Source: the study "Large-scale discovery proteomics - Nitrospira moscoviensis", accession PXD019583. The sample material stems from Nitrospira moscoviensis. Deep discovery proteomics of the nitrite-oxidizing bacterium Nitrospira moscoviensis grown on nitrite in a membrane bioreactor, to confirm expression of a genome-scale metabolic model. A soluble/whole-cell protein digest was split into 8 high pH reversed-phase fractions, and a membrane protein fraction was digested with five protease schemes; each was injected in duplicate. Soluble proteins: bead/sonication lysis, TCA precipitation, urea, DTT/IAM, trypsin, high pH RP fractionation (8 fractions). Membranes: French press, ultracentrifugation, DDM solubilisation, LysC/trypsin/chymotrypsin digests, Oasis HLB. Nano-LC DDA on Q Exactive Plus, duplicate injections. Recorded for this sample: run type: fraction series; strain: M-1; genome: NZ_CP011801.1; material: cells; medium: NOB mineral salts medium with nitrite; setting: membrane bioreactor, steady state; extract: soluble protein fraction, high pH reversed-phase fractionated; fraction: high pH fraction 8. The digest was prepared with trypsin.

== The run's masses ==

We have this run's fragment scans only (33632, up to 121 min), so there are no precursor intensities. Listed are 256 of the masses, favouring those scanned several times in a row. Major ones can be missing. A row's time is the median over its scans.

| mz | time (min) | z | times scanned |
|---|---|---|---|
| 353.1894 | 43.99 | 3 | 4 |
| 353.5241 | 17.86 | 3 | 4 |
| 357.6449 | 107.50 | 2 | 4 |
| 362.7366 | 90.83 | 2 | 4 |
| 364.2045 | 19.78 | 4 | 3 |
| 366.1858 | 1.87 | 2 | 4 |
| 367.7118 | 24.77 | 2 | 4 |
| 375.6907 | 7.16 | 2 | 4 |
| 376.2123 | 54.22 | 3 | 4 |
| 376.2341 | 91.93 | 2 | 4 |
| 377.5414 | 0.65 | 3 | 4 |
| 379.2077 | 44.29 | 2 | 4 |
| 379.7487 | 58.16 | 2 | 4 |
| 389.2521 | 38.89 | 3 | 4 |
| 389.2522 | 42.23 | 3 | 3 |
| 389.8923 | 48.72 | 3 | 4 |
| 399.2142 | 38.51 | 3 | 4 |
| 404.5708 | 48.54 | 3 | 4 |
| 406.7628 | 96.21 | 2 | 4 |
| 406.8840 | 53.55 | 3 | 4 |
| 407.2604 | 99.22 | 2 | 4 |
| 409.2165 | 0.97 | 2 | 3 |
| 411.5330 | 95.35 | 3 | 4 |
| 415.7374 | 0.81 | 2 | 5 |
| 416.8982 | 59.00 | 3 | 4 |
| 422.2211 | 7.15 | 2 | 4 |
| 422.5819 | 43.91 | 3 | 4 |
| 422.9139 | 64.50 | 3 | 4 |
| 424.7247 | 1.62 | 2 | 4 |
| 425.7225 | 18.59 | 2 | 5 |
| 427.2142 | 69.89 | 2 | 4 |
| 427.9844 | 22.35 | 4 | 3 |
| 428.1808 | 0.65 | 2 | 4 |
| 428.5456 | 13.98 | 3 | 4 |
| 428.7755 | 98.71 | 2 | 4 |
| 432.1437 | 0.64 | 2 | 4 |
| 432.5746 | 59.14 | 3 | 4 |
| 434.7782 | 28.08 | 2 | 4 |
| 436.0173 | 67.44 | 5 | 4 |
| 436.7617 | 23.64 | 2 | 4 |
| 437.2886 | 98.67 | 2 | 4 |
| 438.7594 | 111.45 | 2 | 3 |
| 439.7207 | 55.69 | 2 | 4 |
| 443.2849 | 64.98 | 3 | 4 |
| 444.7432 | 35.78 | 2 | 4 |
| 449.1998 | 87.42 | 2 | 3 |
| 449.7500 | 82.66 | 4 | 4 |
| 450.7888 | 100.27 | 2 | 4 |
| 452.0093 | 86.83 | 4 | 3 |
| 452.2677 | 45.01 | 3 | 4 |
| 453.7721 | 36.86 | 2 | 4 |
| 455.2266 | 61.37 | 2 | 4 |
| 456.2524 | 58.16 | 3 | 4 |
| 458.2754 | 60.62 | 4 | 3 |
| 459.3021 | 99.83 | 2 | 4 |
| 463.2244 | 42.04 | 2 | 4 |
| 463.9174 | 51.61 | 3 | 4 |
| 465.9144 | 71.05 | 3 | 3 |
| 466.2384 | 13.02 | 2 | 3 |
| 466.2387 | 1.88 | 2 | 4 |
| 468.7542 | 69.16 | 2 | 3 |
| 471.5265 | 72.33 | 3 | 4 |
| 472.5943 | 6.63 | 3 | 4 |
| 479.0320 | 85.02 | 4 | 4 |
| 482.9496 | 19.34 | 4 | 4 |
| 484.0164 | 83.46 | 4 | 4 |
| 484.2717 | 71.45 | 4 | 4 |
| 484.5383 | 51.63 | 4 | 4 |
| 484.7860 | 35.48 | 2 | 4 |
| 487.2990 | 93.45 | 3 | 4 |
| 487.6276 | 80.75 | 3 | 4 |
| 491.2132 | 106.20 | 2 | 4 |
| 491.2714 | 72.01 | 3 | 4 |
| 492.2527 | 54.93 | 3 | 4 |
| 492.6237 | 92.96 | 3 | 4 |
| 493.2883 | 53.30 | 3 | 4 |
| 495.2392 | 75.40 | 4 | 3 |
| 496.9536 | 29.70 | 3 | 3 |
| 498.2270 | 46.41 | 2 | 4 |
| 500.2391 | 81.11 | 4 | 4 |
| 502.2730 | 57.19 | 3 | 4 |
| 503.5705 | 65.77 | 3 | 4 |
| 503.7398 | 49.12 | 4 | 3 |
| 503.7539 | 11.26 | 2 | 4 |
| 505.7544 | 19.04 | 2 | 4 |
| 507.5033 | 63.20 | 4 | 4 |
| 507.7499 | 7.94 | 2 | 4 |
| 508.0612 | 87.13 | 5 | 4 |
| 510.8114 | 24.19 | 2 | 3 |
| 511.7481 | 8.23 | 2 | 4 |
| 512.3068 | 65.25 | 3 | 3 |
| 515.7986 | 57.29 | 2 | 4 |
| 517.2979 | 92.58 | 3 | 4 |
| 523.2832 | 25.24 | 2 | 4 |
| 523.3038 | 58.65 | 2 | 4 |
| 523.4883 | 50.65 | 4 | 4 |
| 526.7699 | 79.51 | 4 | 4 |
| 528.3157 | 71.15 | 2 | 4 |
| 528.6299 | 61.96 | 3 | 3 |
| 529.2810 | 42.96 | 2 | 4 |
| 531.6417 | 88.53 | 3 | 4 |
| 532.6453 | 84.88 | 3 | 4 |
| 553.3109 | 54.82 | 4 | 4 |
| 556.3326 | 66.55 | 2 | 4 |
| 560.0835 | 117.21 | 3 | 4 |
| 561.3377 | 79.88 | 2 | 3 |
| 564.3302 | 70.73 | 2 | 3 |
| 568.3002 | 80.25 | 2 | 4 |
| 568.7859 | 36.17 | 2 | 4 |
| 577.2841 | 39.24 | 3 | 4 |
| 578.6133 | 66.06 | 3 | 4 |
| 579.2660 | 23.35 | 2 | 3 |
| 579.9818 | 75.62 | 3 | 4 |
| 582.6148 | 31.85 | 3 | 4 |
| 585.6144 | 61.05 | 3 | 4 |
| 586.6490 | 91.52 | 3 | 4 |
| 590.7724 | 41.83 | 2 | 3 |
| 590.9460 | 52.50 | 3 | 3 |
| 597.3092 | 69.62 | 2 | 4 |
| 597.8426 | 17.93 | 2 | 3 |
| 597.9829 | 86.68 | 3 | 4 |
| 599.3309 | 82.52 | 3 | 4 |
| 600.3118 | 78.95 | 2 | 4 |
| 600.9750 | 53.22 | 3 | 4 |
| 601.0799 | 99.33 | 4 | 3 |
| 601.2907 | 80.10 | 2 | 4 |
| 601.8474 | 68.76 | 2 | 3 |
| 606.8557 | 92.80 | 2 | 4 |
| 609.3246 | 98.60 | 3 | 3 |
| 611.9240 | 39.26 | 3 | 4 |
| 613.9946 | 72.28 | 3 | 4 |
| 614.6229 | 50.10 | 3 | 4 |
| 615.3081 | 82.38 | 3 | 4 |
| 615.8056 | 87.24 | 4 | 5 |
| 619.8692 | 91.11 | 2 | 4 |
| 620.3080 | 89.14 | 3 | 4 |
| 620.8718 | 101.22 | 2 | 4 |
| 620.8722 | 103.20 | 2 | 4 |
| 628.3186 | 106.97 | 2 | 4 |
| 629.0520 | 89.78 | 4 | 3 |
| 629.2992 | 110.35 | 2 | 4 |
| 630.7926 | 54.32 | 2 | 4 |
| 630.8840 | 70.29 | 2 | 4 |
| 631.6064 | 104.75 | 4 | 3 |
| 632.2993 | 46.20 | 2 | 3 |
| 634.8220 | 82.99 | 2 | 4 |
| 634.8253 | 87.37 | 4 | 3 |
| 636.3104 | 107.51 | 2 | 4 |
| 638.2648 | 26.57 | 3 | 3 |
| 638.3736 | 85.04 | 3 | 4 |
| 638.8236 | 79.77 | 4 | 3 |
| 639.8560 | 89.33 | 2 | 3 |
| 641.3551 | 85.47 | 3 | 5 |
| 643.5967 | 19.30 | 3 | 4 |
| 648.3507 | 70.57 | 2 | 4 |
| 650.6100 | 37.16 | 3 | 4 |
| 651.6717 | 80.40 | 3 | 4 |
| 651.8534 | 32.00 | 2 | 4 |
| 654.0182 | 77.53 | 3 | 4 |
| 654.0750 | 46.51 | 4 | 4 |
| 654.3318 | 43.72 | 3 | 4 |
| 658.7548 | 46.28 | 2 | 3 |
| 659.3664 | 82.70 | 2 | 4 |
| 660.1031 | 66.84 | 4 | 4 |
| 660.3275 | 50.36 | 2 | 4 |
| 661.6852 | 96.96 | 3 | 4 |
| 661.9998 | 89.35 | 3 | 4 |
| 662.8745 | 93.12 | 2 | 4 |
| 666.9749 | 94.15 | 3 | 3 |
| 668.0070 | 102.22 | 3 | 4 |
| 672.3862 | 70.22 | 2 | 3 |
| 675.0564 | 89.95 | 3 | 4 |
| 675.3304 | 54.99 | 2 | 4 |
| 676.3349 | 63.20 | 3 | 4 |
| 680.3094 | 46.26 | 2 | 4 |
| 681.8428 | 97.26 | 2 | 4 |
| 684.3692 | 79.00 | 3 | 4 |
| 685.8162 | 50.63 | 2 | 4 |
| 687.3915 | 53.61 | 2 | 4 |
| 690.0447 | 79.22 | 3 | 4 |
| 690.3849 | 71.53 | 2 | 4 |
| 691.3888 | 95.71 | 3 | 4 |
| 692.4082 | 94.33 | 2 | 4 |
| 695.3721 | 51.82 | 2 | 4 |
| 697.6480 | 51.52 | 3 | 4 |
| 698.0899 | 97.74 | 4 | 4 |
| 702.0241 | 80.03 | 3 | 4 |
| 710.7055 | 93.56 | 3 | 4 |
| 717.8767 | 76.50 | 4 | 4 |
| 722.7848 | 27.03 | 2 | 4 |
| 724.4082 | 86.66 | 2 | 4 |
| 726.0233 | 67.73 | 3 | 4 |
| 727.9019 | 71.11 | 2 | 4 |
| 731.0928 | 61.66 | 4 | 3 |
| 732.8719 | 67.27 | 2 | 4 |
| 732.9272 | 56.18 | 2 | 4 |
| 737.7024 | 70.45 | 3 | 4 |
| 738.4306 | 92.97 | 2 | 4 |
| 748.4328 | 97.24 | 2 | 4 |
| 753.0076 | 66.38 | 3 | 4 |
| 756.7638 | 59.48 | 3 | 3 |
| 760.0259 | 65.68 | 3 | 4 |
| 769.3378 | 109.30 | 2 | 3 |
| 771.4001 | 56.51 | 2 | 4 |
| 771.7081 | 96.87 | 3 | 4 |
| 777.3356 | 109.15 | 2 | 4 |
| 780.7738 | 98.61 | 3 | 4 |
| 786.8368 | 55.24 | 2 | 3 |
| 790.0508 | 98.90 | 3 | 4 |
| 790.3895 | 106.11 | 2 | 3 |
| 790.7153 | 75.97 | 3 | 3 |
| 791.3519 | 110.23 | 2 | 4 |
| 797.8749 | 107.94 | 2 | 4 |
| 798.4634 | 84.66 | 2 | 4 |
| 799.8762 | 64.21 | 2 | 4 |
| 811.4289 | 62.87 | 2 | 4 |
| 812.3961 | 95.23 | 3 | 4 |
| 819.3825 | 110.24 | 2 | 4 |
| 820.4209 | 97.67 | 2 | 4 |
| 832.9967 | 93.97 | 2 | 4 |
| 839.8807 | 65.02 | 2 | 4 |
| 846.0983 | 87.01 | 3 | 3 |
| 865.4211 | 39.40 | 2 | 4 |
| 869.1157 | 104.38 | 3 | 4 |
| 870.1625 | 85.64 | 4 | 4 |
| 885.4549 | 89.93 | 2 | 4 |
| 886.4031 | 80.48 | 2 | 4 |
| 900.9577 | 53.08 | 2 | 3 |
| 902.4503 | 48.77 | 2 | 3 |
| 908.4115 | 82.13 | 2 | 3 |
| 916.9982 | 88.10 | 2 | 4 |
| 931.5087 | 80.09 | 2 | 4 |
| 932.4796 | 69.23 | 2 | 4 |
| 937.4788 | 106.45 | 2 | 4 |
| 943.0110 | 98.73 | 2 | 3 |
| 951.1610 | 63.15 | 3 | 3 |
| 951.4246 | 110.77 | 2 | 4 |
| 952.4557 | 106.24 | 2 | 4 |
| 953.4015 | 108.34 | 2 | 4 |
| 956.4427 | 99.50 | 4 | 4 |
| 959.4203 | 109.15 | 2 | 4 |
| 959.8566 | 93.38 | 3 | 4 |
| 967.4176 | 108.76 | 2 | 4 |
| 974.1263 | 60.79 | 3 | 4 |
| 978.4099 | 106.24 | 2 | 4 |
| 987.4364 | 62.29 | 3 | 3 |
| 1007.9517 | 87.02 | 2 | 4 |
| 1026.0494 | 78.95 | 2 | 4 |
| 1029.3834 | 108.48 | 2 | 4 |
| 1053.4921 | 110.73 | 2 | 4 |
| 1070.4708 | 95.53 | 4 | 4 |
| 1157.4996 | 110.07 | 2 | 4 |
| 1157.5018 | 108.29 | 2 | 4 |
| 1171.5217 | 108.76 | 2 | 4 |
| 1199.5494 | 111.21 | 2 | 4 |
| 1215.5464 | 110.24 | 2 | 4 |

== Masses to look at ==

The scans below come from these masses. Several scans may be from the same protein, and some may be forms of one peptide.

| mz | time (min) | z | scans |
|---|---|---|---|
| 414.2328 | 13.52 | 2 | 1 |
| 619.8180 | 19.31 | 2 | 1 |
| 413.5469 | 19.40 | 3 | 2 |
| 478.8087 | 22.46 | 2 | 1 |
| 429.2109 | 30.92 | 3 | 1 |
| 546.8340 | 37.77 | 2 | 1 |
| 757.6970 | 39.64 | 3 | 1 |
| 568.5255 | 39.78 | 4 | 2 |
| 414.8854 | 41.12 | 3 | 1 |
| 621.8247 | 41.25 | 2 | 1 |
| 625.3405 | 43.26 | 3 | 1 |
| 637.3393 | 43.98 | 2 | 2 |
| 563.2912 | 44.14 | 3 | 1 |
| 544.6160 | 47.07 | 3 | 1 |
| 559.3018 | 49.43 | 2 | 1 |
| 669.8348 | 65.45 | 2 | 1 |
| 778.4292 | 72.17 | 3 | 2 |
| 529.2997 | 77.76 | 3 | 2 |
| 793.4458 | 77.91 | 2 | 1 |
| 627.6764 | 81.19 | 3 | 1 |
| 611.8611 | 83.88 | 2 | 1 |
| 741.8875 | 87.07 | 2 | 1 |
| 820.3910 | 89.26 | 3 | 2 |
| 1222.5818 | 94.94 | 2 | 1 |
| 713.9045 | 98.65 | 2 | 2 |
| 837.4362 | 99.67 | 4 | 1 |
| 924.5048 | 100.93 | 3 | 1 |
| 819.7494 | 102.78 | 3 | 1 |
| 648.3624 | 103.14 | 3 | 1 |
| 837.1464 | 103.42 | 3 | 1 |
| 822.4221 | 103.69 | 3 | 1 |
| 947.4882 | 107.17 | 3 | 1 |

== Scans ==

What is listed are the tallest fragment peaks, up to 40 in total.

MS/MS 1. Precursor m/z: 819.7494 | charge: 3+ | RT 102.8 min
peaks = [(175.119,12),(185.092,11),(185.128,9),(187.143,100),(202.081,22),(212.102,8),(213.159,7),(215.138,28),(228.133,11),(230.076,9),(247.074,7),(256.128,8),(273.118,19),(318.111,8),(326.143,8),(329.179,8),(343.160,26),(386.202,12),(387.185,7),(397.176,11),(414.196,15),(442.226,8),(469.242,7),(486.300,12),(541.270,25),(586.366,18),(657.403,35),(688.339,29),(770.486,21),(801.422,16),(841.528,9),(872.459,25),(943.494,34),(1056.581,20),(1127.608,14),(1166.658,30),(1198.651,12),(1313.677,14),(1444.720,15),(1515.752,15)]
Top candidate: TLNSALNDLAMDAALAAIFHQEK (prob. 0.99)
Source protein: histidine kinase (NITMOv2_0569, A0A0K2G7U8)
Assigned peaks:
541.270,y4
688.339,y5
801.422,y6
872.459,y7
943.494,y8
1056.581,y9
1127.608,y10
1198.651,y11
1313.677,y12
1444.720,y13
1515.752,y14
215.138,b2
329.179,b3
386.202,y3-H2O
387.185,y3-NH3
469.242,b5-H2O
187.143,a2
185.128,internal AL
202.081,internal NS
228.133,internal LN
230.076,internal ND
247.074,internal MD
273.118,internal NSA
318.111,internal AMD
343.160,internal LND
414.196,internal ALND

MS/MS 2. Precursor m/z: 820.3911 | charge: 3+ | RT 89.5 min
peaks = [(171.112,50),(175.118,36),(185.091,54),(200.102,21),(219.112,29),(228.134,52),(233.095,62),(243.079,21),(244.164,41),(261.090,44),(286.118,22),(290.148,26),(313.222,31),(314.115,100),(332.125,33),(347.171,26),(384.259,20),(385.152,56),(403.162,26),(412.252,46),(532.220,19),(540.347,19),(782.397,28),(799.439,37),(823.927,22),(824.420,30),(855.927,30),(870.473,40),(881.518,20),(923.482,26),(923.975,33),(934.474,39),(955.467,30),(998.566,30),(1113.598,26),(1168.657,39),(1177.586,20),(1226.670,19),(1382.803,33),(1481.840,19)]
Top candidate: EMAAFAQFGSELDKATQM(ox)QLAR (prob. 0.90)
Source protein: ATP synthase subunit alpha (atpA, A0A0K2G725)
Assigned peaks:
175.118,y1
934.474,y8
1177.586,y10
782.397,y14(2+)
855.927,y15(2+)
955.467,y17(2+)
261.090,b2
332.125,b3
403.162,b4
799.439,y7-CH4SO
870.473,y8-CH4SO
998.566,y9-CH4SO
1113.598,y10-CH4SO
823.927,y15-CH4SO(2+)
243.079,b2-H2O
314.115,b3-H2O
385.152,b4-H2O
532.220,b5-H2O
233.095,a2
200.102,internal AQ
219.112,internal AF
290.148,internal AAF
347.171,internal FAQ

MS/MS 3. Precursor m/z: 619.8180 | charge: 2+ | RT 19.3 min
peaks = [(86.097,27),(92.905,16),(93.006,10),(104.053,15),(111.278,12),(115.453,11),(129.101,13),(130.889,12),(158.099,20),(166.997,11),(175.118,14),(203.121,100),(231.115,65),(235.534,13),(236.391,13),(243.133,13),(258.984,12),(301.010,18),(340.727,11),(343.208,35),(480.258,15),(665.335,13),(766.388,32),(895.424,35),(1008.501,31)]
Top candidate: MVLETGQHPAR (prob. 0.99)
Source protein: Pyrroline-5-carboxylate reductase (proC, A0A0K2G8X8)
Assigned peaks:
175.118,y1
343.208,y3
480.258,y4
665.335,y6
766.388,y7
895.424,y8
1008.501,y9
231.115,b2
203.121,a2
243.133,internal LE
86.097,imm L/I
104.053,imm M

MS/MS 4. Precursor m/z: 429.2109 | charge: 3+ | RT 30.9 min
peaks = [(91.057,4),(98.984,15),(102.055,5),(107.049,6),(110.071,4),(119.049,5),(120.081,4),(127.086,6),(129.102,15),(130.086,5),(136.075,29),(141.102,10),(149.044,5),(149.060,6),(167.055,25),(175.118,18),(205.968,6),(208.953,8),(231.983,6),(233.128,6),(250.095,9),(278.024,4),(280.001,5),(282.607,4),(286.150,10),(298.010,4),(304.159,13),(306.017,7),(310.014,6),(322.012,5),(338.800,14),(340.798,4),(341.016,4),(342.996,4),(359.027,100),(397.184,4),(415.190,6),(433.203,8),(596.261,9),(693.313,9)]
Top candidate: unknown

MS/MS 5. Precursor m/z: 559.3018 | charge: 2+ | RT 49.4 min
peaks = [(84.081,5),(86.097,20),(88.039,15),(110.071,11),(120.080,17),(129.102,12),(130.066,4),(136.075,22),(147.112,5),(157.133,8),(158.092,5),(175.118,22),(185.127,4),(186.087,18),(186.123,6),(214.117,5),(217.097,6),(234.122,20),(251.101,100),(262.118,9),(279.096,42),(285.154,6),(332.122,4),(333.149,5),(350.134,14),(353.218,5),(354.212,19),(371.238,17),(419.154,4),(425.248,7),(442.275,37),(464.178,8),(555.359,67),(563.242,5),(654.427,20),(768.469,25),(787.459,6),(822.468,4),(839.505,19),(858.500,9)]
Top candidate: DYANVIAPVR (prob. 0.99)
Source protein: histidine kinase (NITMOv2_0569, A0A0K2G7U8)
Assigned peaks:
175.118,y1
371.238,y3
442.275,y4
555.359,y5
654.427,y6
768.469,y7
839.505,y8
279.096,b2
350.134,b3
464.178,b4
563.242,b5
158.092,y1-NH3
354.212,y3-NH3
425.248,y4-NH3
332.122,b3-H2O
88.039,a1
251.101,a2
157.133,internal IA-CO
185.127,internal IA
186.087,internal AN
186.123,internal NV-CO
214.117,internal NV
285.154,internal ANV
86.097,imm L/I
136.075,imm Y

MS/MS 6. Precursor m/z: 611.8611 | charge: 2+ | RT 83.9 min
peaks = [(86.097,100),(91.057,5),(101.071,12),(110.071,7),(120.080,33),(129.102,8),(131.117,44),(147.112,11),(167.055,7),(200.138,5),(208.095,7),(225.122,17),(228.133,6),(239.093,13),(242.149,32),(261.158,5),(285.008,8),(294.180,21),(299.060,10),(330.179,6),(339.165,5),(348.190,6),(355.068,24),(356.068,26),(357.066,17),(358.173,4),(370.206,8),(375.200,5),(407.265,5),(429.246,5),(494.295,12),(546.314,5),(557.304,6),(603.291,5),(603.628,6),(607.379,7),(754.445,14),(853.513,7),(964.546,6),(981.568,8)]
Top candidate: LQQVFLSIFK (prob. 0.99)
Source protein: histidine kinase (NITMOv2_0569, A0A0K2G7U8)
Assigned peaks:
147.112,y1
294.180,y2
407.265,y3
494.295,y4
607.379,y5
754.445,y6
853.513,y7
981.568,y8
242.149,b2
370.206,b3
129.102,y1-H2O
964.546,y8-NH3
546.314,y9-H2O(2+)
225.122,b2-NH3
200.138,internal QV-CO
228.133,internal QV
261.158,internal FL
330.179,internal FLS-H2O
348.190,internal FLS
375.200,internal QVF
86.097,imm L/I
101.071,imm Q
120.080,imm F

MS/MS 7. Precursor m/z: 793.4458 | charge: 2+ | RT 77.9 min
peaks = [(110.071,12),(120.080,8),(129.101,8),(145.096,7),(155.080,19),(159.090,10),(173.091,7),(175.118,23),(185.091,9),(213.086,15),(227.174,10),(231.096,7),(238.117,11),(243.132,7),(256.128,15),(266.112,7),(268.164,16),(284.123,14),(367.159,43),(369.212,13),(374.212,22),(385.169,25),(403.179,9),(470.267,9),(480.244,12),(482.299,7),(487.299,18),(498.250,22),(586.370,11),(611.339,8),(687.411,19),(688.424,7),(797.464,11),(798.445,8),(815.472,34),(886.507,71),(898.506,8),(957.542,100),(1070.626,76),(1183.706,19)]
Top candidate: ETATLLAAQTVLGAAR (prob. 0.99)
Source protein: Pyrroline-5-carboxylate reductase (proC, A0A0K2G8X8)
Assigned peaks:
175.118,y1
374.212,y4
487.299,y5
586.370,y6
687.411,y7
815.472,y8
886.507,y9
957.542,y10
1070.626,y11
1183.706,y12
231.096,b2
403.179,b4
470.267,y5-NH3
797.464,y8-H2O
798.445,y8-NH3
213.086,b2-H2O
284.123,b3-H2O
385.169,b4-H2O
498.250,b5-H2O
611.339,b6-H2O
145.096,internal TA-CO
155.080,internal TA-H2O
173.091,internal TA
227.174,internal LL

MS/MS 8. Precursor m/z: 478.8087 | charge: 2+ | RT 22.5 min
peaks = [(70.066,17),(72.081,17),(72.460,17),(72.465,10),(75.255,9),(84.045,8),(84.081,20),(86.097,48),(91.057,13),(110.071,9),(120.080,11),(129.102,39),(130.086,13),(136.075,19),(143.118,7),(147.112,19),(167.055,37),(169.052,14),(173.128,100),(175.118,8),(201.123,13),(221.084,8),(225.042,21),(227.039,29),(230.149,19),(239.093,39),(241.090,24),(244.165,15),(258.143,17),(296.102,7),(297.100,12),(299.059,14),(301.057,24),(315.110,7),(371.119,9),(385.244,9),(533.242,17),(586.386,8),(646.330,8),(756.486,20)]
Top candidate: SIGILTKPK (prob. 0.99)
Source protein: NAD kinase (ppnK, A0A0K2GC27)
Assigned peaks:
147.112,y1
244.165,y2
586.386,y5
756.486,y7
201.123,b2
258.143,b3
129.102,y1-H2O
130.086,y1-NH3
173.128,a2
230.149,a3
385.244,internal GILT
70.066,imm P
84.081,imm K-NH3
86.097,imm L/I

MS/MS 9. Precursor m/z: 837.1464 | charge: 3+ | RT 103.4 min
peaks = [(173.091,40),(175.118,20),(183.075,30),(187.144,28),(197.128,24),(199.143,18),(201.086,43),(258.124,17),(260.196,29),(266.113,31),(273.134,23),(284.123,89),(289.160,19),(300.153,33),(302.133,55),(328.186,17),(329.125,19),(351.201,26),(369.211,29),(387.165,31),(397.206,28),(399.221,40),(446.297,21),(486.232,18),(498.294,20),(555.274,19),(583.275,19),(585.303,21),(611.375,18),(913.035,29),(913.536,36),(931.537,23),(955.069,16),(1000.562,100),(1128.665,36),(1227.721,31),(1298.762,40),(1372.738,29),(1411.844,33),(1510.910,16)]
Top candidate: EATLWAEVVVLAVKPQTLDSVLK (prob. 0.99)
Source protein: Pyrroline-5-carboxylate reductase (proC, A0A0K2G8X8)
Assigned peaks:
260.196,y2
446.297,y4
1000.562,y9
1128.665,y10
1227.721,y11
1298.762,y12
1411.844,y13
1510.910,y14
955.069,y18(2+)
201.086,b2
302.133,b3
183.075,b2-H2O
284.123,b3-H2O
397.206,b4-H2O
173.091,a2
199.143,internal VV
258.124,internal WA
300.153,internal AEV
328.186,internal EVV
387.165,internal WAE
399.221,internal AEVV
486.232,internal WAEV
555.274,internal PQTLD

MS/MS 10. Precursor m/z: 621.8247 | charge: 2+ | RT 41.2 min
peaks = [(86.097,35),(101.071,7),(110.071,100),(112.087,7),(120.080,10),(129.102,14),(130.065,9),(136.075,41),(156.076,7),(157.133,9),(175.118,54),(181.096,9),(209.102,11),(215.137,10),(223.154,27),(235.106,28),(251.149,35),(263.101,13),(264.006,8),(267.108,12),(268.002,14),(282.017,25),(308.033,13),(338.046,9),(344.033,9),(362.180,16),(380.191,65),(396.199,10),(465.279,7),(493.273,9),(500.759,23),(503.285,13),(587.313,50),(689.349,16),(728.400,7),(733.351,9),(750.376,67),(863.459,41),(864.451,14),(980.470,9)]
Top candidate: LEHLYPSLDR (prob. 0.99)
Source protein: NAD kinase (ppnK, A0A0K2GC27)
Assigned peaks:
175.118,y1
587.313,y5
750.376,y6
863.459,y7
500.759,y8(2+)
380.191,b3
493.273,b4
733.351,y6-NH3
362.180,b3-H2O
215.137,a2
465.279,a4
223.154,internal HL-CO
251.149,internal HL
267.108,internal EH
86.097,imm L/I
110.071,imm H
112.087,imm R-NH3
136.075,imm Y

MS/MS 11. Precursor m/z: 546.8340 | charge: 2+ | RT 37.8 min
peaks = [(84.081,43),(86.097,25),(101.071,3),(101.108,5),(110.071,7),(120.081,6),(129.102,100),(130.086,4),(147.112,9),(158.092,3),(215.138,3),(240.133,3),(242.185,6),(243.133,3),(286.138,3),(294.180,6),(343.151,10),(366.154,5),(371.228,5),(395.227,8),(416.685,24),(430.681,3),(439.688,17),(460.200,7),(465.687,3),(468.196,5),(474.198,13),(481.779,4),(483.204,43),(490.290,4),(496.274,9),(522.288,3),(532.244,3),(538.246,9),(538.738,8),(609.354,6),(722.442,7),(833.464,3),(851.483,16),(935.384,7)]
Top candidate: LKEIITTFK (prob. 0.99)
Source protein: ATP synthase subunit alpha (atpA, A0A0K2G725)
Assigned peaks:
147.112,y1
294.180,y2
395.227,y3
496.274,y4
609.354,y5
722.442,y6
851.483,y7
490.290,y8(2+)
242.185,b2
371.228,b3
129.102,y1-H2O
130.086,y1-NH3
833.464,y7-H2O
481.779,y8-NH3(2+)
84.081,imm K-NH3
86.097,imm L/I
101.108,imm K
120.081,imm F

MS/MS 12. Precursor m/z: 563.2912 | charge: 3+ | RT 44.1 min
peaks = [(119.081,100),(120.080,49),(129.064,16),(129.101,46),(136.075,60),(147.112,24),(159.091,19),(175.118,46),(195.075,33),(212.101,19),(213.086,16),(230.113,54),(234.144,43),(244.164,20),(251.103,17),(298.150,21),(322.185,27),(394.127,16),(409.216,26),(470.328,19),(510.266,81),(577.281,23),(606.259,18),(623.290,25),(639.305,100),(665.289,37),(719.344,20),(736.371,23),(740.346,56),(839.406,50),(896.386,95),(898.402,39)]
Top candidate: DNGKHALIVYDDLSK (prob. 0.99)
Source protein: ATP synthase subunit alpha (atpA, A0A0K2G725)
Assigned peaks:
147.112,y1
234.144,y2
577.281,y5
740.346,y6
839.406,y7
623.290,b6
736.371,b7
129.101,y1-H2O
606.259,b6-NH3
719.344,b7-NH3
322.185,internal HAL
136.075,imm Y

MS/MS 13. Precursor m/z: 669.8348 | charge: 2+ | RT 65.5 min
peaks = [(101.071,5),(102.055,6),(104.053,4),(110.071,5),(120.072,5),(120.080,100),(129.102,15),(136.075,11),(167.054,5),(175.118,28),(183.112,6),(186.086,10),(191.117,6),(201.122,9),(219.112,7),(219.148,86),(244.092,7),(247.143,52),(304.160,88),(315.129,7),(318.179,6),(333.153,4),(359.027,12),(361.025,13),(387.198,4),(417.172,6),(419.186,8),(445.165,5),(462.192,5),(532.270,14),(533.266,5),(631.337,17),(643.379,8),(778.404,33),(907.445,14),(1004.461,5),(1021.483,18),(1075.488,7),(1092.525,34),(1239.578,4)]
Top candidate: VFANEFVLDER (prob. 0.99)
Source protein: NAD kinase (ppnK, A0A0K2GC27)
Assigned peaks:
175.118,y1
304.160,y2
419.186,y3
532.270,y4
631.337,y5
778.404,y6
907.445,y7
1021.483,y8
1092.525,y9
247.143,b2
318.179,b3
1004.461,y8-NH3
219.148,a2
186.086,internal AN
191.117,internal FA-CO
219.112,internal FA
244.092,internal NE
315.129,internal ANE
333.153,internal FAN
462.192,internal FANE
102.055,imm E
120.080,imm F

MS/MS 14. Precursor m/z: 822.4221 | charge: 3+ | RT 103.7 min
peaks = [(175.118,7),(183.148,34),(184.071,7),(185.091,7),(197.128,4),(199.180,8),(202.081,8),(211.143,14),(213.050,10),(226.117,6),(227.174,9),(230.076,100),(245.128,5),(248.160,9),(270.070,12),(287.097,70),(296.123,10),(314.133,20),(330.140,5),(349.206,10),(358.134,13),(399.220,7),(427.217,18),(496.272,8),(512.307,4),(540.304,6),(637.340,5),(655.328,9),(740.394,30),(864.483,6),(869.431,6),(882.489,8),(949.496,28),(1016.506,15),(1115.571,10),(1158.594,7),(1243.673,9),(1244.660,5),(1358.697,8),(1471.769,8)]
Top candidate: NDGAPIPSEILDKVFEPFFTTK (prob. 0.99)
Source protein: histidine kinase (NITMOv2_0569, A0A0K2G7U8)
Assigned peaks:
248.160,y2
349.206,y3
496.272,y4
740.394,y6
869.431,y7
1016.506,y8
1115.571,y9
1243.673,y10
1358.697,y11
1471.769,y12
949.496,y16(2+)
230.076,b2
287.097,b3
358.134,b4
213.050,b2-NH3
270.070,b3-NH3
202.081,a2
330.140,a4
183.148,internal PI-CO
185.091,internal PS
199.180,internal IL-CO
211.143,internal PI
226.117,internal GAP
227.174,internal IL
245.128,internal PF
296.123,internal PSE-H2O
314.133,internal PSE
427.217,internal IPSE
540.304,internal PSEIL
655.328,internal PSEILD

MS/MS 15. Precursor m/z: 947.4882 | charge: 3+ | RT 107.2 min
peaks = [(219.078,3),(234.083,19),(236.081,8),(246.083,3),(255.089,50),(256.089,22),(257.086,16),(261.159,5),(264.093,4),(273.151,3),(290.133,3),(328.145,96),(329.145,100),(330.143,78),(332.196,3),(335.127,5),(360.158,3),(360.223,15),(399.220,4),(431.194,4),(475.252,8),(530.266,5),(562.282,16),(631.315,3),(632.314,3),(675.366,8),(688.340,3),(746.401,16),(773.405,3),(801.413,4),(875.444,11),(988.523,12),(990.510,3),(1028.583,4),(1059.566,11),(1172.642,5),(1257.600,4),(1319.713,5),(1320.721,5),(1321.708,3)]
Top candidate: LMDAVTGLSGSGPAYVFLAIEALSDGGVK picked at isotope +2 (prob. 0.99)
Source protein: Pyrroline-5-carboxylate reductase (proC, A0A0K2G8X8)
Assigned peaks:
360.223,y4
475.252,y5
562.282,y6
675.366,y7
746.401,y8
875.444,y9
988.523,y10
1059.566,y11
1172.642,y12
1319.713,y13
360.158,b3
431.194,b4
530.266,b5
631.315,b6
688.340,b7
801.413,b8
1257.600,b14
329.145,internal DGGV
332.196,internal FLA
632.314,b6 iso1
1320.721,y13 iso1

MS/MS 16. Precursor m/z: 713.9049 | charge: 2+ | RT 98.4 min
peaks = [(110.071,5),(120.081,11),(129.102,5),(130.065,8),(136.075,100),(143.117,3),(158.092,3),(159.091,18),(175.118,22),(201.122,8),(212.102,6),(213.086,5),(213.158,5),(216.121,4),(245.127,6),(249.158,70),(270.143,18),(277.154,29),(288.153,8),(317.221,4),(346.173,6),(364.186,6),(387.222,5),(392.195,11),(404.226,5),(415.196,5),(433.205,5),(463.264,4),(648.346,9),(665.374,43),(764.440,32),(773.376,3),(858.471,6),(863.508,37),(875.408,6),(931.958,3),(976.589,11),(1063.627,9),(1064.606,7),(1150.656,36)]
Top candidate: YLSSLVVPFFVR (prob. 0.99)
Source protein: histidine kinase (NITMOv2_0569, A0A0K2G7U8)
Assigned peaks:
175.118,y1
665.374,y5
764.440,y6
863.508,y7
976.589,y8
1063.627,y9
1150.656,y10
277.154,b2
364.186,b3
158.092,y1-NH3
404.226,y3-NH3
648.346,y5-NH3
346.173,b3-H2O
433.205,b4-H2O
249.158,a2
201.122,internal LS
213.158,internal LV
245.127,internal PF
270.143,internal LSS-H2O
288.153,internal LSS
387.222,internal SSLV
392.195,internal PFF
120.081,imm F
136.075,imm Y

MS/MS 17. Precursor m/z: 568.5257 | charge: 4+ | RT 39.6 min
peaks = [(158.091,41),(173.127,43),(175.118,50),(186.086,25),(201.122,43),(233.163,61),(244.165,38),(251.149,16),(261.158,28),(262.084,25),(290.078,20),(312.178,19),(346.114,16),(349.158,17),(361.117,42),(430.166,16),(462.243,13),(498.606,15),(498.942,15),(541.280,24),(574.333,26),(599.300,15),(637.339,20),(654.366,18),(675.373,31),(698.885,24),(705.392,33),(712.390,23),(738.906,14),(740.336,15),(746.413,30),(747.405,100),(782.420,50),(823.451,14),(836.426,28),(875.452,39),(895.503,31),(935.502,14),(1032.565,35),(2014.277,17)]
Top candidate: NAC(cam)EAMTPGGHLHIQITQHR (prob. 0.99)
Source protein: histidine kinase (NITMOv2_0569, A0A0K2G7U8)
Assigned peaks:
175.118,y1
312.178,y2
541.280,y4
654.366,y5
782.420,y6
895.503,y7
1032.565,y8
698.885,y12(2+)
747.405,y13(2+)
498.606,y13(3+)
186.086,b2
346.114,b3
637.339,y5-NH3
738.906,y13-NH3(2+)
158.091,a2
251.149,internal HL
262.084,internal C(cam)E-CO
290.078,internal C(cam)E
349.158,internal PGGH
361.117,internal AC(cam)E
462.243,internal PGGHL
599.300,internal PGGHLH
498.942,y13(3+) iso1

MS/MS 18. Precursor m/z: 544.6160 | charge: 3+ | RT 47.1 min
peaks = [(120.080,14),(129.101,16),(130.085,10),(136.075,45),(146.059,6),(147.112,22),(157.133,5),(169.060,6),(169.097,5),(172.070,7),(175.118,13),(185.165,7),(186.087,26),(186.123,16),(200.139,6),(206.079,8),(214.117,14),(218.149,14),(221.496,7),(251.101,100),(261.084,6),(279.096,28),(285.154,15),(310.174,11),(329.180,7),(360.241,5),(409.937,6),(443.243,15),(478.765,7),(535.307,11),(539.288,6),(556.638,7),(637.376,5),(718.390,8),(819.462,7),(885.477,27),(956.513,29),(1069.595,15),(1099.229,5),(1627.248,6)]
Compared with scan 5, the neutral mass is about 514.24 Da heavier. The peaks in common include that scan's b2. Moved by the same mass: scan 5's y3 to 885.477 (y8 here), y4 to 956.513 (y9 here), y5 to 1069.595 (y10 here).
Top candidate: DYANVIAPVRADEAK (prob. 0.90)
Source protein: histidine kinase (NITMOv2_0569, A0A0K2G7U8)
Assigned peaks:
147.112,y1
218.149,y2
885.477,y8
443.243,y8(2+)
956.513,y9
478.765,y9(2+)
1069.595,y10
535.307,y10(2+)
279.096,b2
129.101,y1-H2O
130.085,y1-NH3
200.139,y2-H2O
329.180,y3-H2O
261.084,b2-H2O
251.101,a2
169.097,internal AP
186.087,internal AN
186.123,internal NV-CO
214.117,internal NV
285.154,internal ANV
539.288,internal PVRAD
136.075,imm Y

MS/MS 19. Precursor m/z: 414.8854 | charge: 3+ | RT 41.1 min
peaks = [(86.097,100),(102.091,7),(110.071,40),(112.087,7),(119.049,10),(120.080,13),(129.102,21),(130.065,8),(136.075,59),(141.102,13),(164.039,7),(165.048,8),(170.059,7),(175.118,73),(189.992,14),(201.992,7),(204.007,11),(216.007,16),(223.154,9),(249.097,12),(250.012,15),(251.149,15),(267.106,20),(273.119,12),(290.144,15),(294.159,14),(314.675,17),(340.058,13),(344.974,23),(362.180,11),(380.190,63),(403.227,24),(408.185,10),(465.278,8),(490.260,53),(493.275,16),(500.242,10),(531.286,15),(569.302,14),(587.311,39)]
Same neutral mass as scan 10, in a different charge state and at about the same time. The peaks in common include scan 10's b3, b4, y1 and y5.
Top candidate: LEHLYPSLDR (prob. 0.99)
Source protein: NAD kinase (ppnK, A0A0K2GC27)
Assigned peaks:
175.118,y1
290.144,y2
403.227,y3
490.260,y4
587.311,y5
294.159,y5(2+)
380.190,b3
493.275,b4
273.119,y2-NH3
569.302,y5-H2O
362.180,b3-H2O
465.278,a4
223.154,internal HL-CO
249.097,internal EH-H2O
251.149,internal HL
267.106,internal EH
86.097,imm L/I
110.071,imm H
112.087,imm R-NH3
136.075,imm Y

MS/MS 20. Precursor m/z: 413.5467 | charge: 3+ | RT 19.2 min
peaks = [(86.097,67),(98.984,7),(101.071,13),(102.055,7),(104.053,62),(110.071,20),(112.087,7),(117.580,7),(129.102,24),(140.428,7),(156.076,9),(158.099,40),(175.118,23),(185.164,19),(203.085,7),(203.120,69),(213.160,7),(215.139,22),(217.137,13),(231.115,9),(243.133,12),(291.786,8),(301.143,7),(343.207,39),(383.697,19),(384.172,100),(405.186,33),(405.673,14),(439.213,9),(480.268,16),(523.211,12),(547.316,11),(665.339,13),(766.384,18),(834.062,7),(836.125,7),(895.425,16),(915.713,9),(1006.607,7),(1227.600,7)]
The same neutral mass as scan 3, at another charge and at about the same time. Recurring here: that scan's b2, y1, y3, y4, y6, y7 and y8.
Top candidate: MVLETGQHPAR (prob. 0.99)
Source protein: Pyrroline-5-carboxylate reductase (proC, A0A0K2G8X8)
Assigned peaks:
175.118,y1
343.207,y3
480.268,y4
665.339,y6
766.384,y7
383.697,y7(2+)
895.425,y8
231.115,b2
439.213,y8-H2O(2+)
203.120,a2
185.164,internal VL-CO
213.160,internal VL
215.139,internal LE-CO
243.133,internal LE
86.097,imm L/I
101.071,imm Q
102.055,imm E
104.053,imm M
110.071,imm H
112.087,imm R-NH3

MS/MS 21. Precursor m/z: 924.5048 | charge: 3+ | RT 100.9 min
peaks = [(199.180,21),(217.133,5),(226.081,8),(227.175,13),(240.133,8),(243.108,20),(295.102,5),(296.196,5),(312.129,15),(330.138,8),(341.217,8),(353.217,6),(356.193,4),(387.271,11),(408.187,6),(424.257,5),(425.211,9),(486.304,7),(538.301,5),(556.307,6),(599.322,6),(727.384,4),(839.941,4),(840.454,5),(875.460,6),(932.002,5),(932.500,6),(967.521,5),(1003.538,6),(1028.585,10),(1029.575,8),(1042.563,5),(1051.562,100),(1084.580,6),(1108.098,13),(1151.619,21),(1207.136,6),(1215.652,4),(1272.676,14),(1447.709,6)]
Top candidate: no confident match

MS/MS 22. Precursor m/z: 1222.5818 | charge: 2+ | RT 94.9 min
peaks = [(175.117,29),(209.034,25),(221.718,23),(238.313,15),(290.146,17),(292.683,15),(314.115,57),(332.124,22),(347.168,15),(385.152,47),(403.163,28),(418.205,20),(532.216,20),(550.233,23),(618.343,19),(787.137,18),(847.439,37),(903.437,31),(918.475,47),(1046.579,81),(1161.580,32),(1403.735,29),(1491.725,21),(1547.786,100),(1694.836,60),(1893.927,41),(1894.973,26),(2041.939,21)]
Top candidate: EMAAFAQFGSELDKATQMQLAR picked at isotope +1 (prob. 0.98)
Source protein: ATP synthase subunit alpha (atpA, A0A0K2G725)
Assigned peaks:
175.117,y1
618.343,y5
847.439,y7
918.475,y8
1046.579,y9
1161.580,y10
1403.735,y12
1547.786,y14
1694.836,y15
1893.927,y17
332.124,b3
403.163,b4
550.233,b5
903.437,y16-NH3(2+)
314.115,b3-H2O
385.152,b4-H2O
532.216,b5-H2O
290.146,internal AAF
347.168,internal FAQ
418.205,internal AFAQ

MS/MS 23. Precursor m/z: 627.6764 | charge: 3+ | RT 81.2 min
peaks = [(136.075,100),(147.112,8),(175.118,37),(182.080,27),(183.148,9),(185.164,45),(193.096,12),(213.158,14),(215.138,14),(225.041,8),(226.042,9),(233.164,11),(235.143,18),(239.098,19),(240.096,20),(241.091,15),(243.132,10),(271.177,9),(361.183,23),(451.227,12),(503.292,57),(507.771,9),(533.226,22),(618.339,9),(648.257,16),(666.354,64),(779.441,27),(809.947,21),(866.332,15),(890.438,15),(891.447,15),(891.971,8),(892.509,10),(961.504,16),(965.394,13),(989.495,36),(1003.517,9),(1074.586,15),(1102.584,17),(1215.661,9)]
Top candidate: VYGDRLEGVLLYGSAIR (prob. 0.90)
Source protein: Polymerase nucleotidyl transferase domain-containing protein (NITMOv2_2392, A0A0K2GDX5)
Assigned peaks:
175.118,y1
503.292,y5
666.354,y6
779.441,y7
892.509,y8
809.947,y15(2+)
890.438,b8
989.495,b9
1102.584,b10
1215.661,b11
271.177,y2-NH3
235.143,a2
961.504,a9
1074.586,a10
185.164,internal VL-CO
213.158,internal VL
215.138,internal LE-CO
243.132,internal LE
136.075,imm Y
891.447,b8 iso1

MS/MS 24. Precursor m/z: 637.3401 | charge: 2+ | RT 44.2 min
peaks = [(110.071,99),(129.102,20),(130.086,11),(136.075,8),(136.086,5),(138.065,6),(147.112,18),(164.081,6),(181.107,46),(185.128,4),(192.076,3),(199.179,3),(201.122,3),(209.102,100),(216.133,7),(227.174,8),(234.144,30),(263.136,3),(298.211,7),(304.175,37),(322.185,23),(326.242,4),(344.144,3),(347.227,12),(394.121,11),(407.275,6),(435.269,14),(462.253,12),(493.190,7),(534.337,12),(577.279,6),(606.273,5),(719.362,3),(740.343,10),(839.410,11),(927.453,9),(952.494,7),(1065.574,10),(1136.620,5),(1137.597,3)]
Against scan 12, the neutral mass is about 414.19 Da lighter. The peaks in common include scan 12's y1, y2, y5, y6 and y7. Moved by the same mass: scan 12's b6 to 209.102 (b2 here), b7 to 322.185 (b3 here).
Top candidate: HALIVYDDLSK (prob. 0.99)
Source protein: ATP synthase subunit alpha (atpA, A0A0K2G725)
Assigned peaks:
147.112,y1
234.144,y2
347.227,y3
462.253,y4
577.279,y5
740.343,y6
839.410,y7
952.494,y8
1065.574,y9
1136.620,y10
209.102,b2
322.185,b3
435.269,b4
534.337,b5
927.453,b8
129.102,y1-H2O
130.086,y1-NH3
216.133,y2-H2O
304.175,b3-H2O
181.107,a2
407.275,a4
185.128,internal AL
199.179,internal LI-CO
201.122,internal LS
227.174,internal LI
263.136,internal VY
298.211,internal ALI
326.242,internal LIV
344.144,internal DDL
394.121,internal YDD
493.190,internal VYDD
110.071,imm H
136.075,imm Y

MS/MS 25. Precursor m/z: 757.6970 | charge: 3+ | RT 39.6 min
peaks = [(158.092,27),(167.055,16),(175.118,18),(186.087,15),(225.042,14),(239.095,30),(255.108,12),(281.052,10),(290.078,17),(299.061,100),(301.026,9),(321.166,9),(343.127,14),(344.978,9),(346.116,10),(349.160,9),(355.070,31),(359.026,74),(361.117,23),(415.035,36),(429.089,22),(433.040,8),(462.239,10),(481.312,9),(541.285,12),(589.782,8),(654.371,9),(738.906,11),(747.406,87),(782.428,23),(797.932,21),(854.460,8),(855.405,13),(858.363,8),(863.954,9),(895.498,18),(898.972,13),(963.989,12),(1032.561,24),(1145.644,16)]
The same neutral mass as scan 17, in a different charge state and at about the same time. The peaks in common include scan 17's b3, y1, y4, y5, y6, y7, y8 and y13(2+).
Top candidate: NAC(cam)EAMTPGGHLHIQITQHR (prob. 0.99)
Source protein: histidine kinase (NITMOv2_0569, A0A0K2G7U8)
Assigned peaks:
175.118,y1
541.285,y4
654.371,y5
782.428,y6
895.498,y7
1032.561,y8
1145.644,y9
747.406,y13(2+)
797.932,y14(2+)
898.972,y16(2+)
186.087,b2
346.116,b3
738.906,y13-NH3(2+)
854.460,y15-H2O(2+)
158.092,a2
349.160,internal PGGH
361.117,internal AC(cam)E

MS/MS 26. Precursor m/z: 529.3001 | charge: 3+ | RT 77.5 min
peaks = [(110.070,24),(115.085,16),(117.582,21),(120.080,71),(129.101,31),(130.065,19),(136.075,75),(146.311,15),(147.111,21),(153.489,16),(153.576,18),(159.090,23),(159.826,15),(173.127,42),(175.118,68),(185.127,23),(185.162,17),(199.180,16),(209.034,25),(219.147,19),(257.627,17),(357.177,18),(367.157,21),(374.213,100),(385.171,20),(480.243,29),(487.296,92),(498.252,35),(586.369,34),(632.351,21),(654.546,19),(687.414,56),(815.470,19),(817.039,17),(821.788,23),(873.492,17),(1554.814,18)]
Same neutral mass as scan 7, at another charge and at about the same time. Shared peaks include scan 7's y1, y4, y5, y6, y7 and y8.
Top candidate: ETATLLAAQTVLGAAR (prob. 0.90)
Source protein: Pyrroline-5-carboxylate reductase (proC, A0A0K2G8X8)
Assigned peaks:
175.118,y1
374.213,y4
487.296,y5
586.369,y6
687.414,y7
815.470,y8
385.171,b4-H2O
498.252,b5-H2O

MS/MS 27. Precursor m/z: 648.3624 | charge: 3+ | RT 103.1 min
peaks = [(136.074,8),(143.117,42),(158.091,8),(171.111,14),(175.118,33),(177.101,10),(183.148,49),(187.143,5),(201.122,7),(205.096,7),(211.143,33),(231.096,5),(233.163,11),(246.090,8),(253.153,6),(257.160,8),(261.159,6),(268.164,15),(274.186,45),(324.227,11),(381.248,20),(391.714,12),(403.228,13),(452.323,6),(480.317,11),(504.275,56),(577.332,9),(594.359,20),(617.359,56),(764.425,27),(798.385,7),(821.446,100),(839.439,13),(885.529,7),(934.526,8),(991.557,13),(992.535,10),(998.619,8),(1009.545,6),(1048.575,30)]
Top candidate: GIPILGVNMGGLGFLTEVR (prob. 0.99)
Source protein: NAD kinase (ppnK, A0A0K2GC27)
Assigned peaks:
175.118,y1
274.186,y2
403.228,y3
504.275,y4
617.359,y5
764.425,y6
821.446,y7
934.526,y8
991.557,y9
1048.575,y10
171.111,b2
268.164,b3
381.248,b4
1009.545,b11
158.091,y1-NH3
257.160,y2-NH3
143.117,a2
177.101,internal GF-CO
183.148,internal IP-CO
205.096,internal GF
211.143,internal IP
231.096,internal TE
233.163,internal FL-CO
246.090,internal NM
261.159,internal FL
324.227,internal IPI
480.317,internal PILGV
594.359,internal PILGVN

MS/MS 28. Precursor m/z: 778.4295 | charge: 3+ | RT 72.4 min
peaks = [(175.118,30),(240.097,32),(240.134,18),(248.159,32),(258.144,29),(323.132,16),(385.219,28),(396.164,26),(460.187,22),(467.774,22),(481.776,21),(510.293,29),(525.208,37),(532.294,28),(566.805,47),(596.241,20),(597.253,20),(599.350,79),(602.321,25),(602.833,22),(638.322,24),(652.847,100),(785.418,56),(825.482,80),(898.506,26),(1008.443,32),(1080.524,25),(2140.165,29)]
Top candidate: RIDVILDHTSATLLGEPGGLQK (prob. 0.90)
Source protein: NAD kinase (ppnK, A0A0K2GC27)
Assigned peaks:
599.350,y6
785.418,y8
898.506,y9
385.219,b3
825.482,b7
481.776,b8(2+)
532.294,b9(2+)
258.144,y2-NH3
566.805,b10-H2O(2+)
602.321,b11-H2O(2+)
652.847,b12-H2O(2+)

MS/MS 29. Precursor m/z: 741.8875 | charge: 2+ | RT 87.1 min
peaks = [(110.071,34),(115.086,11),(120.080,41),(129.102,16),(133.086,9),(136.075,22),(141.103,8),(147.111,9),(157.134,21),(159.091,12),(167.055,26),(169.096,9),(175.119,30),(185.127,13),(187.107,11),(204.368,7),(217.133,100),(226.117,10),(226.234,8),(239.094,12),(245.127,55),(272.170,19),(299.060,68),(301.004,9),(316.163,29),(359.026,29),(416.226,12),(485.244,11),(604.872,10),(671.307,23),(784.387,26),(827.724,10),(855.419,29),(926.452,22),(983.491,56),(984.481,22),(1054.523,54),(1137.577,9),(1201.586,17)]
Top candidate: LAPFAGAAIGEYFR (prob. 0.99)
Source protein: ATP synthase subunit alpha (atpA, A0A0K2G725)
Assigned peaks:
175.119,y1
485.244,y3
671.307,y5
784.387,y6
855.419,y7
926.452,y8
983.491,y9
1054.523,y10
1201.586,y11
185.127,b2
157.134,a2
316.163,internal APF
120.080,imm F
136.075,imm Y

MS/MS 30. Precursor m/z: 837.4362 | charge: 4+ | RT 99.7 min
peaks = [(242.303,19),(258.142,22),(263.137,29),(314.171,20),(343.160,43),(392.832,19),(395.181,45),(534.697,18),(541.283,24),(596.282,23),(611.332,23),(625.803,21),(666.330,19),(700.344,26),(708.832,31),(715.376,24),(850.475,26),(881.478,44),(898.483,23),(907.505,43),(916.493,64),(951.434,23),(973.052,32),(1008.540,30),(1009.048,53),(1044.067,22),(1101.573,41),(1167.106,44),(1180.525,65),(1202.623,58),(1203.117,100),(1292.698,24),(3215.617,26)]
Top candidate: TLNSALNDLAMDAALAAIFHQEKGPLVGHTAR picked at isotope +1 (prob. 0.85); alternatively another sequence or form (prob. 0.15)
Source protein: histidine kinase (NITMOv2_0569, A0A0K2G7U8)
Assigned peaks:
541.283,y5
850.475,y8
907.505,y9
1292.698,y12
715.376,y13(2+)
916.493,y17(2+)
611.332,y17(3+)
973.052,y18(2+)
1008.540,y19(2+)
1044.067,y20(2+)
1101.573,y21(2+)
1167.106,y22(2+)
1202.623,y23(2+)
343.160,internal LND
1009.048,y19(2+) iso1
1203.117,y23(2+) iso1

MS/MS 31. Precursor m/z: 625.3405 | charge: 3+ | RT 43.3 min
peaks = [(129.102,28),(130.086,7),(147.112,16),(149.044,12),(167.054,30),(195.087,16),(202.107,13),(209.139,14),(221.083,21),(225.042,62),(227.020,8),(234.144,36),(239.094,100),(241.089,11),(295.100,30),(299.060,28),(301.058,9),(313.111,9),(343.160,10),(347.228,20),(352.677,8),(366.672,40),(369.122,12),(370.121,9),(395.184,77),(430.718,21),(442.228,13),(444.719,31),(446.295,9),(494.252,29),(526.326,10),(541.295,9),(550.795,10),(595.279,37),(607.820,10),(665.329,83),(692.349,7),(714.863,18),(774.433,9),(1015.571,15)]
Top candidate: HGETVAHGVVLNDVVISK (prob. 0.99)
Source protein: NAD kinase (ppnK, A0A0K2GC27)
Assigned peaks:
147.112,y1
234.144,y2
347.228,y3
446.295,y4
774.433,y7
195.087,b2
595.279,b6
366.672,b7(2+)
395.184,b8(2+)
444.719,b9(2+)
494.252,b10(2+)
550.795,b11(2+)
607.820,b12(2+)
665.329,b13(2+)
714.863,b14(2+)
129.102,y1-H2O
130.086,y1-NH3
343.160,internal LND
442.228,internal VLND

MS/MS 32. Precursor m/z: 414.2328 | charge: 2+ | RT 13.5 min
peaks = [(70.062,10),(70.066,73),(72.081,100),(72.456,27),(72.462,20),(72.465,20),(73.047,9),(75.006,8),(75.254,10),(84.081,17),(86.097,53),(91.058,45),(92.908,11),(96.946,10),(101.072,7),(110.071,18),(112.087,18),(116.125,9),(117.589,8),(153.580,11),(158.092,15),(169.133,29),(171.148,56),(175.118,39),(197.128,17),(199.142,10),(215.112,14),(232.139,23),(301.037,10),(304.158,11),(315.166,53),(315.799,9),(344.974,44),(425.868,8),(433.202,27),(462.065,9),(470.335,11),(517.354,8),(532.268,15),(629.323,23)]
Top candidate: VVPVEER (prob. 0.99)
Source protein: Pyrroline-5-carboxylate reductase (proC, A0A0K2G8X8)
Assigned peaks:
175.118,y1
304.158,y2
433.202,y3
532.268,y4
629.323,y5
315.166,y5(2+)
199.142,b2
158.092,y1-NH3
171.148,a2
169.133,internal VP-CO
197.128,internal VP
70.066,imm P
72.081,imm V
112.087,imm R-NH3

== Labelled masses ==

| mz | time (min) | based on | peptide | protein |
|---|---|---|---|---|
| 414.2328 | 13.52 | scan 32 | VVPVEER | proC |
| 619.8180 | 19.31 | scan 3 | MVLETGQHPAR | proC |
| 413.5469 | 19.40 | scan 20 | MVLETGQHPAR | proC |
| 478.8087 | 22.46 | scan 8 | SIGILTKPK | ppnK |
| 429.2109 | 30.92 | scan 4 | unknown | - |
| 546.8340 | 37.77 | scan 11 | LKEIITTFK | atpA |
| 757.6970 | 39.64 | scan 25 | NAC(cam)EAMTPGGHLHIQITQHR | histidine kinase (A0A0K2G7U8) |
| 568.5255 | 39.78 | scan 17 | NAC(cam)EAMTPGGHLHIQITQHR | histidine kinase (A0A0K2G7U8) |
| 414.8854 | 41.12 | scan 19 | LEHLYPSLDR | ppnK |
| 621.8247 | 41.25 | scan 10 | LEHLYPSLDR | ppnK |
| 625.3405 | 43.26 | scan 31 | HGETVAHGVVLNDVVISK | ppnK |
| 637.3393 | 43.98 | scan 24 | HALIVYDDLSK | atpA |
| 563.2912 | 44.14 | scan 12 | DNGKHALIVYDDLSK | atpA |
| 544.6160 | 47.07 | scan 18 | DYANVIAPVRADEAK | histidine kinase (A0A0K2G7U8) |
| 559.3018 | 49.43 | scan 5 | DYANVIAPVR | histidine kinase (A0A0K2G7U8) |
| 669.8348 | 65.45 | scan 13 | VFANEFVLDER | ppnK |
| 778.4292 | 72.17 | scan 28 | RIDVILDHTSATLLGEPGGLQK | ppnK |
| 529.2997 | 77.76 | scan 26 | ETATLLAAQTVLGAAR | proC |
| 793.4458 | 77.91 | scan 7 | ETATLLAAQTVLGAAR | proC |
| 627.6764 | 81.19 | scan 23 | VYGDRLEGVLLYGSAIR | Polymerase nucleotidyl transferase domain-containing protein (A0A0K2GDX5) |
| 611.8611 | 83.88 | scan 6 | LQQVFLSIFK | histidine kinase (A0A0K2G7U8) |
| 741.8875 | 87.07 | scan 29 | LAPFAGAAIGEYFR | atpA |
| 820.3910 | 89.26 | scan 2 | EMAAFAQFGSELDKATQM(ox)QLAR | atpA |
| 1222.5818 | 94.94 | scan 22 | EMAAFAQFGSELDKATQMQLAR picked at isotope +1 | atpA |
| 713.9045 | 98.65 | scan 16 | YLSSLVVPFFVR | histidine kinase (A0A0K2G7U8) |
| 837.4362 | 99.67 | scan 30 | TLNSALNDLAMDAALAAIFHQEKGPLVGHTAR picked at isotope +1 | histidine kinase (A0A0K2G7U8) |
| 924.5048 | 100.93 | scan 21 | unknown | - |
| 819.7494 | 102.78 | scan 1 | TLNSALNDLAMDAALAAIFHQEK | histidine kinase (A0A0K2G7U8) |
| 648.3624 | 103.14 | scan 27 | GIPILGVNMGGLGFLTEVR | ppnK |
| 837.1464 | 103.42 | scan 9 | EATLWAEVVVLAVKPQTLDSVLK | proC |
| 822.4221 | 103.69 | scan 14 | NDGAPIPSEILDKVFEPFFTTK | histidine kinase (A0A0K2G7U8) |
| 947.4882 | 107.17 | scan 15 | LMDAVTGLSGSGPAYVFLAIEALSDGGVK picked at isotope +2 | proC |

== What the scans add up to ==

- Scans 1, 5, 6, 14, 16, 17, 18, 25 and 30: 8 peptides of histidine kinase (NITMOv2_0569, A0A0K2G7U8). These scans cover residues 40-71, 303-314, 489-533 and 546-567 of its 627 residues.
- Scans 2, 11, 12, 22, 24 and 29: 5 peptides of ATP synthase subunit alpha (atpA, A0A0K2G725). These scans cover residues 237-265, 391-412 and 489-497 of its 505 residues.
- Scans 3, 7, 9, 15, 20, 26 and 32: 5 peptides of Pyrroline-5-carboxylate reductase (proC, A0A0K2G8X8). These scans cover residues 64-86, 161-196 and 202-228 of its 272 residues.
- Scans 8, 10, 13, 19, 27, 28 and 31: 6 peptides of NAD kinase (ppnK, A0A0K2GC27). These scans cover residues 5-13, 32-53, 83-122 and 132-149 of its 286 residues.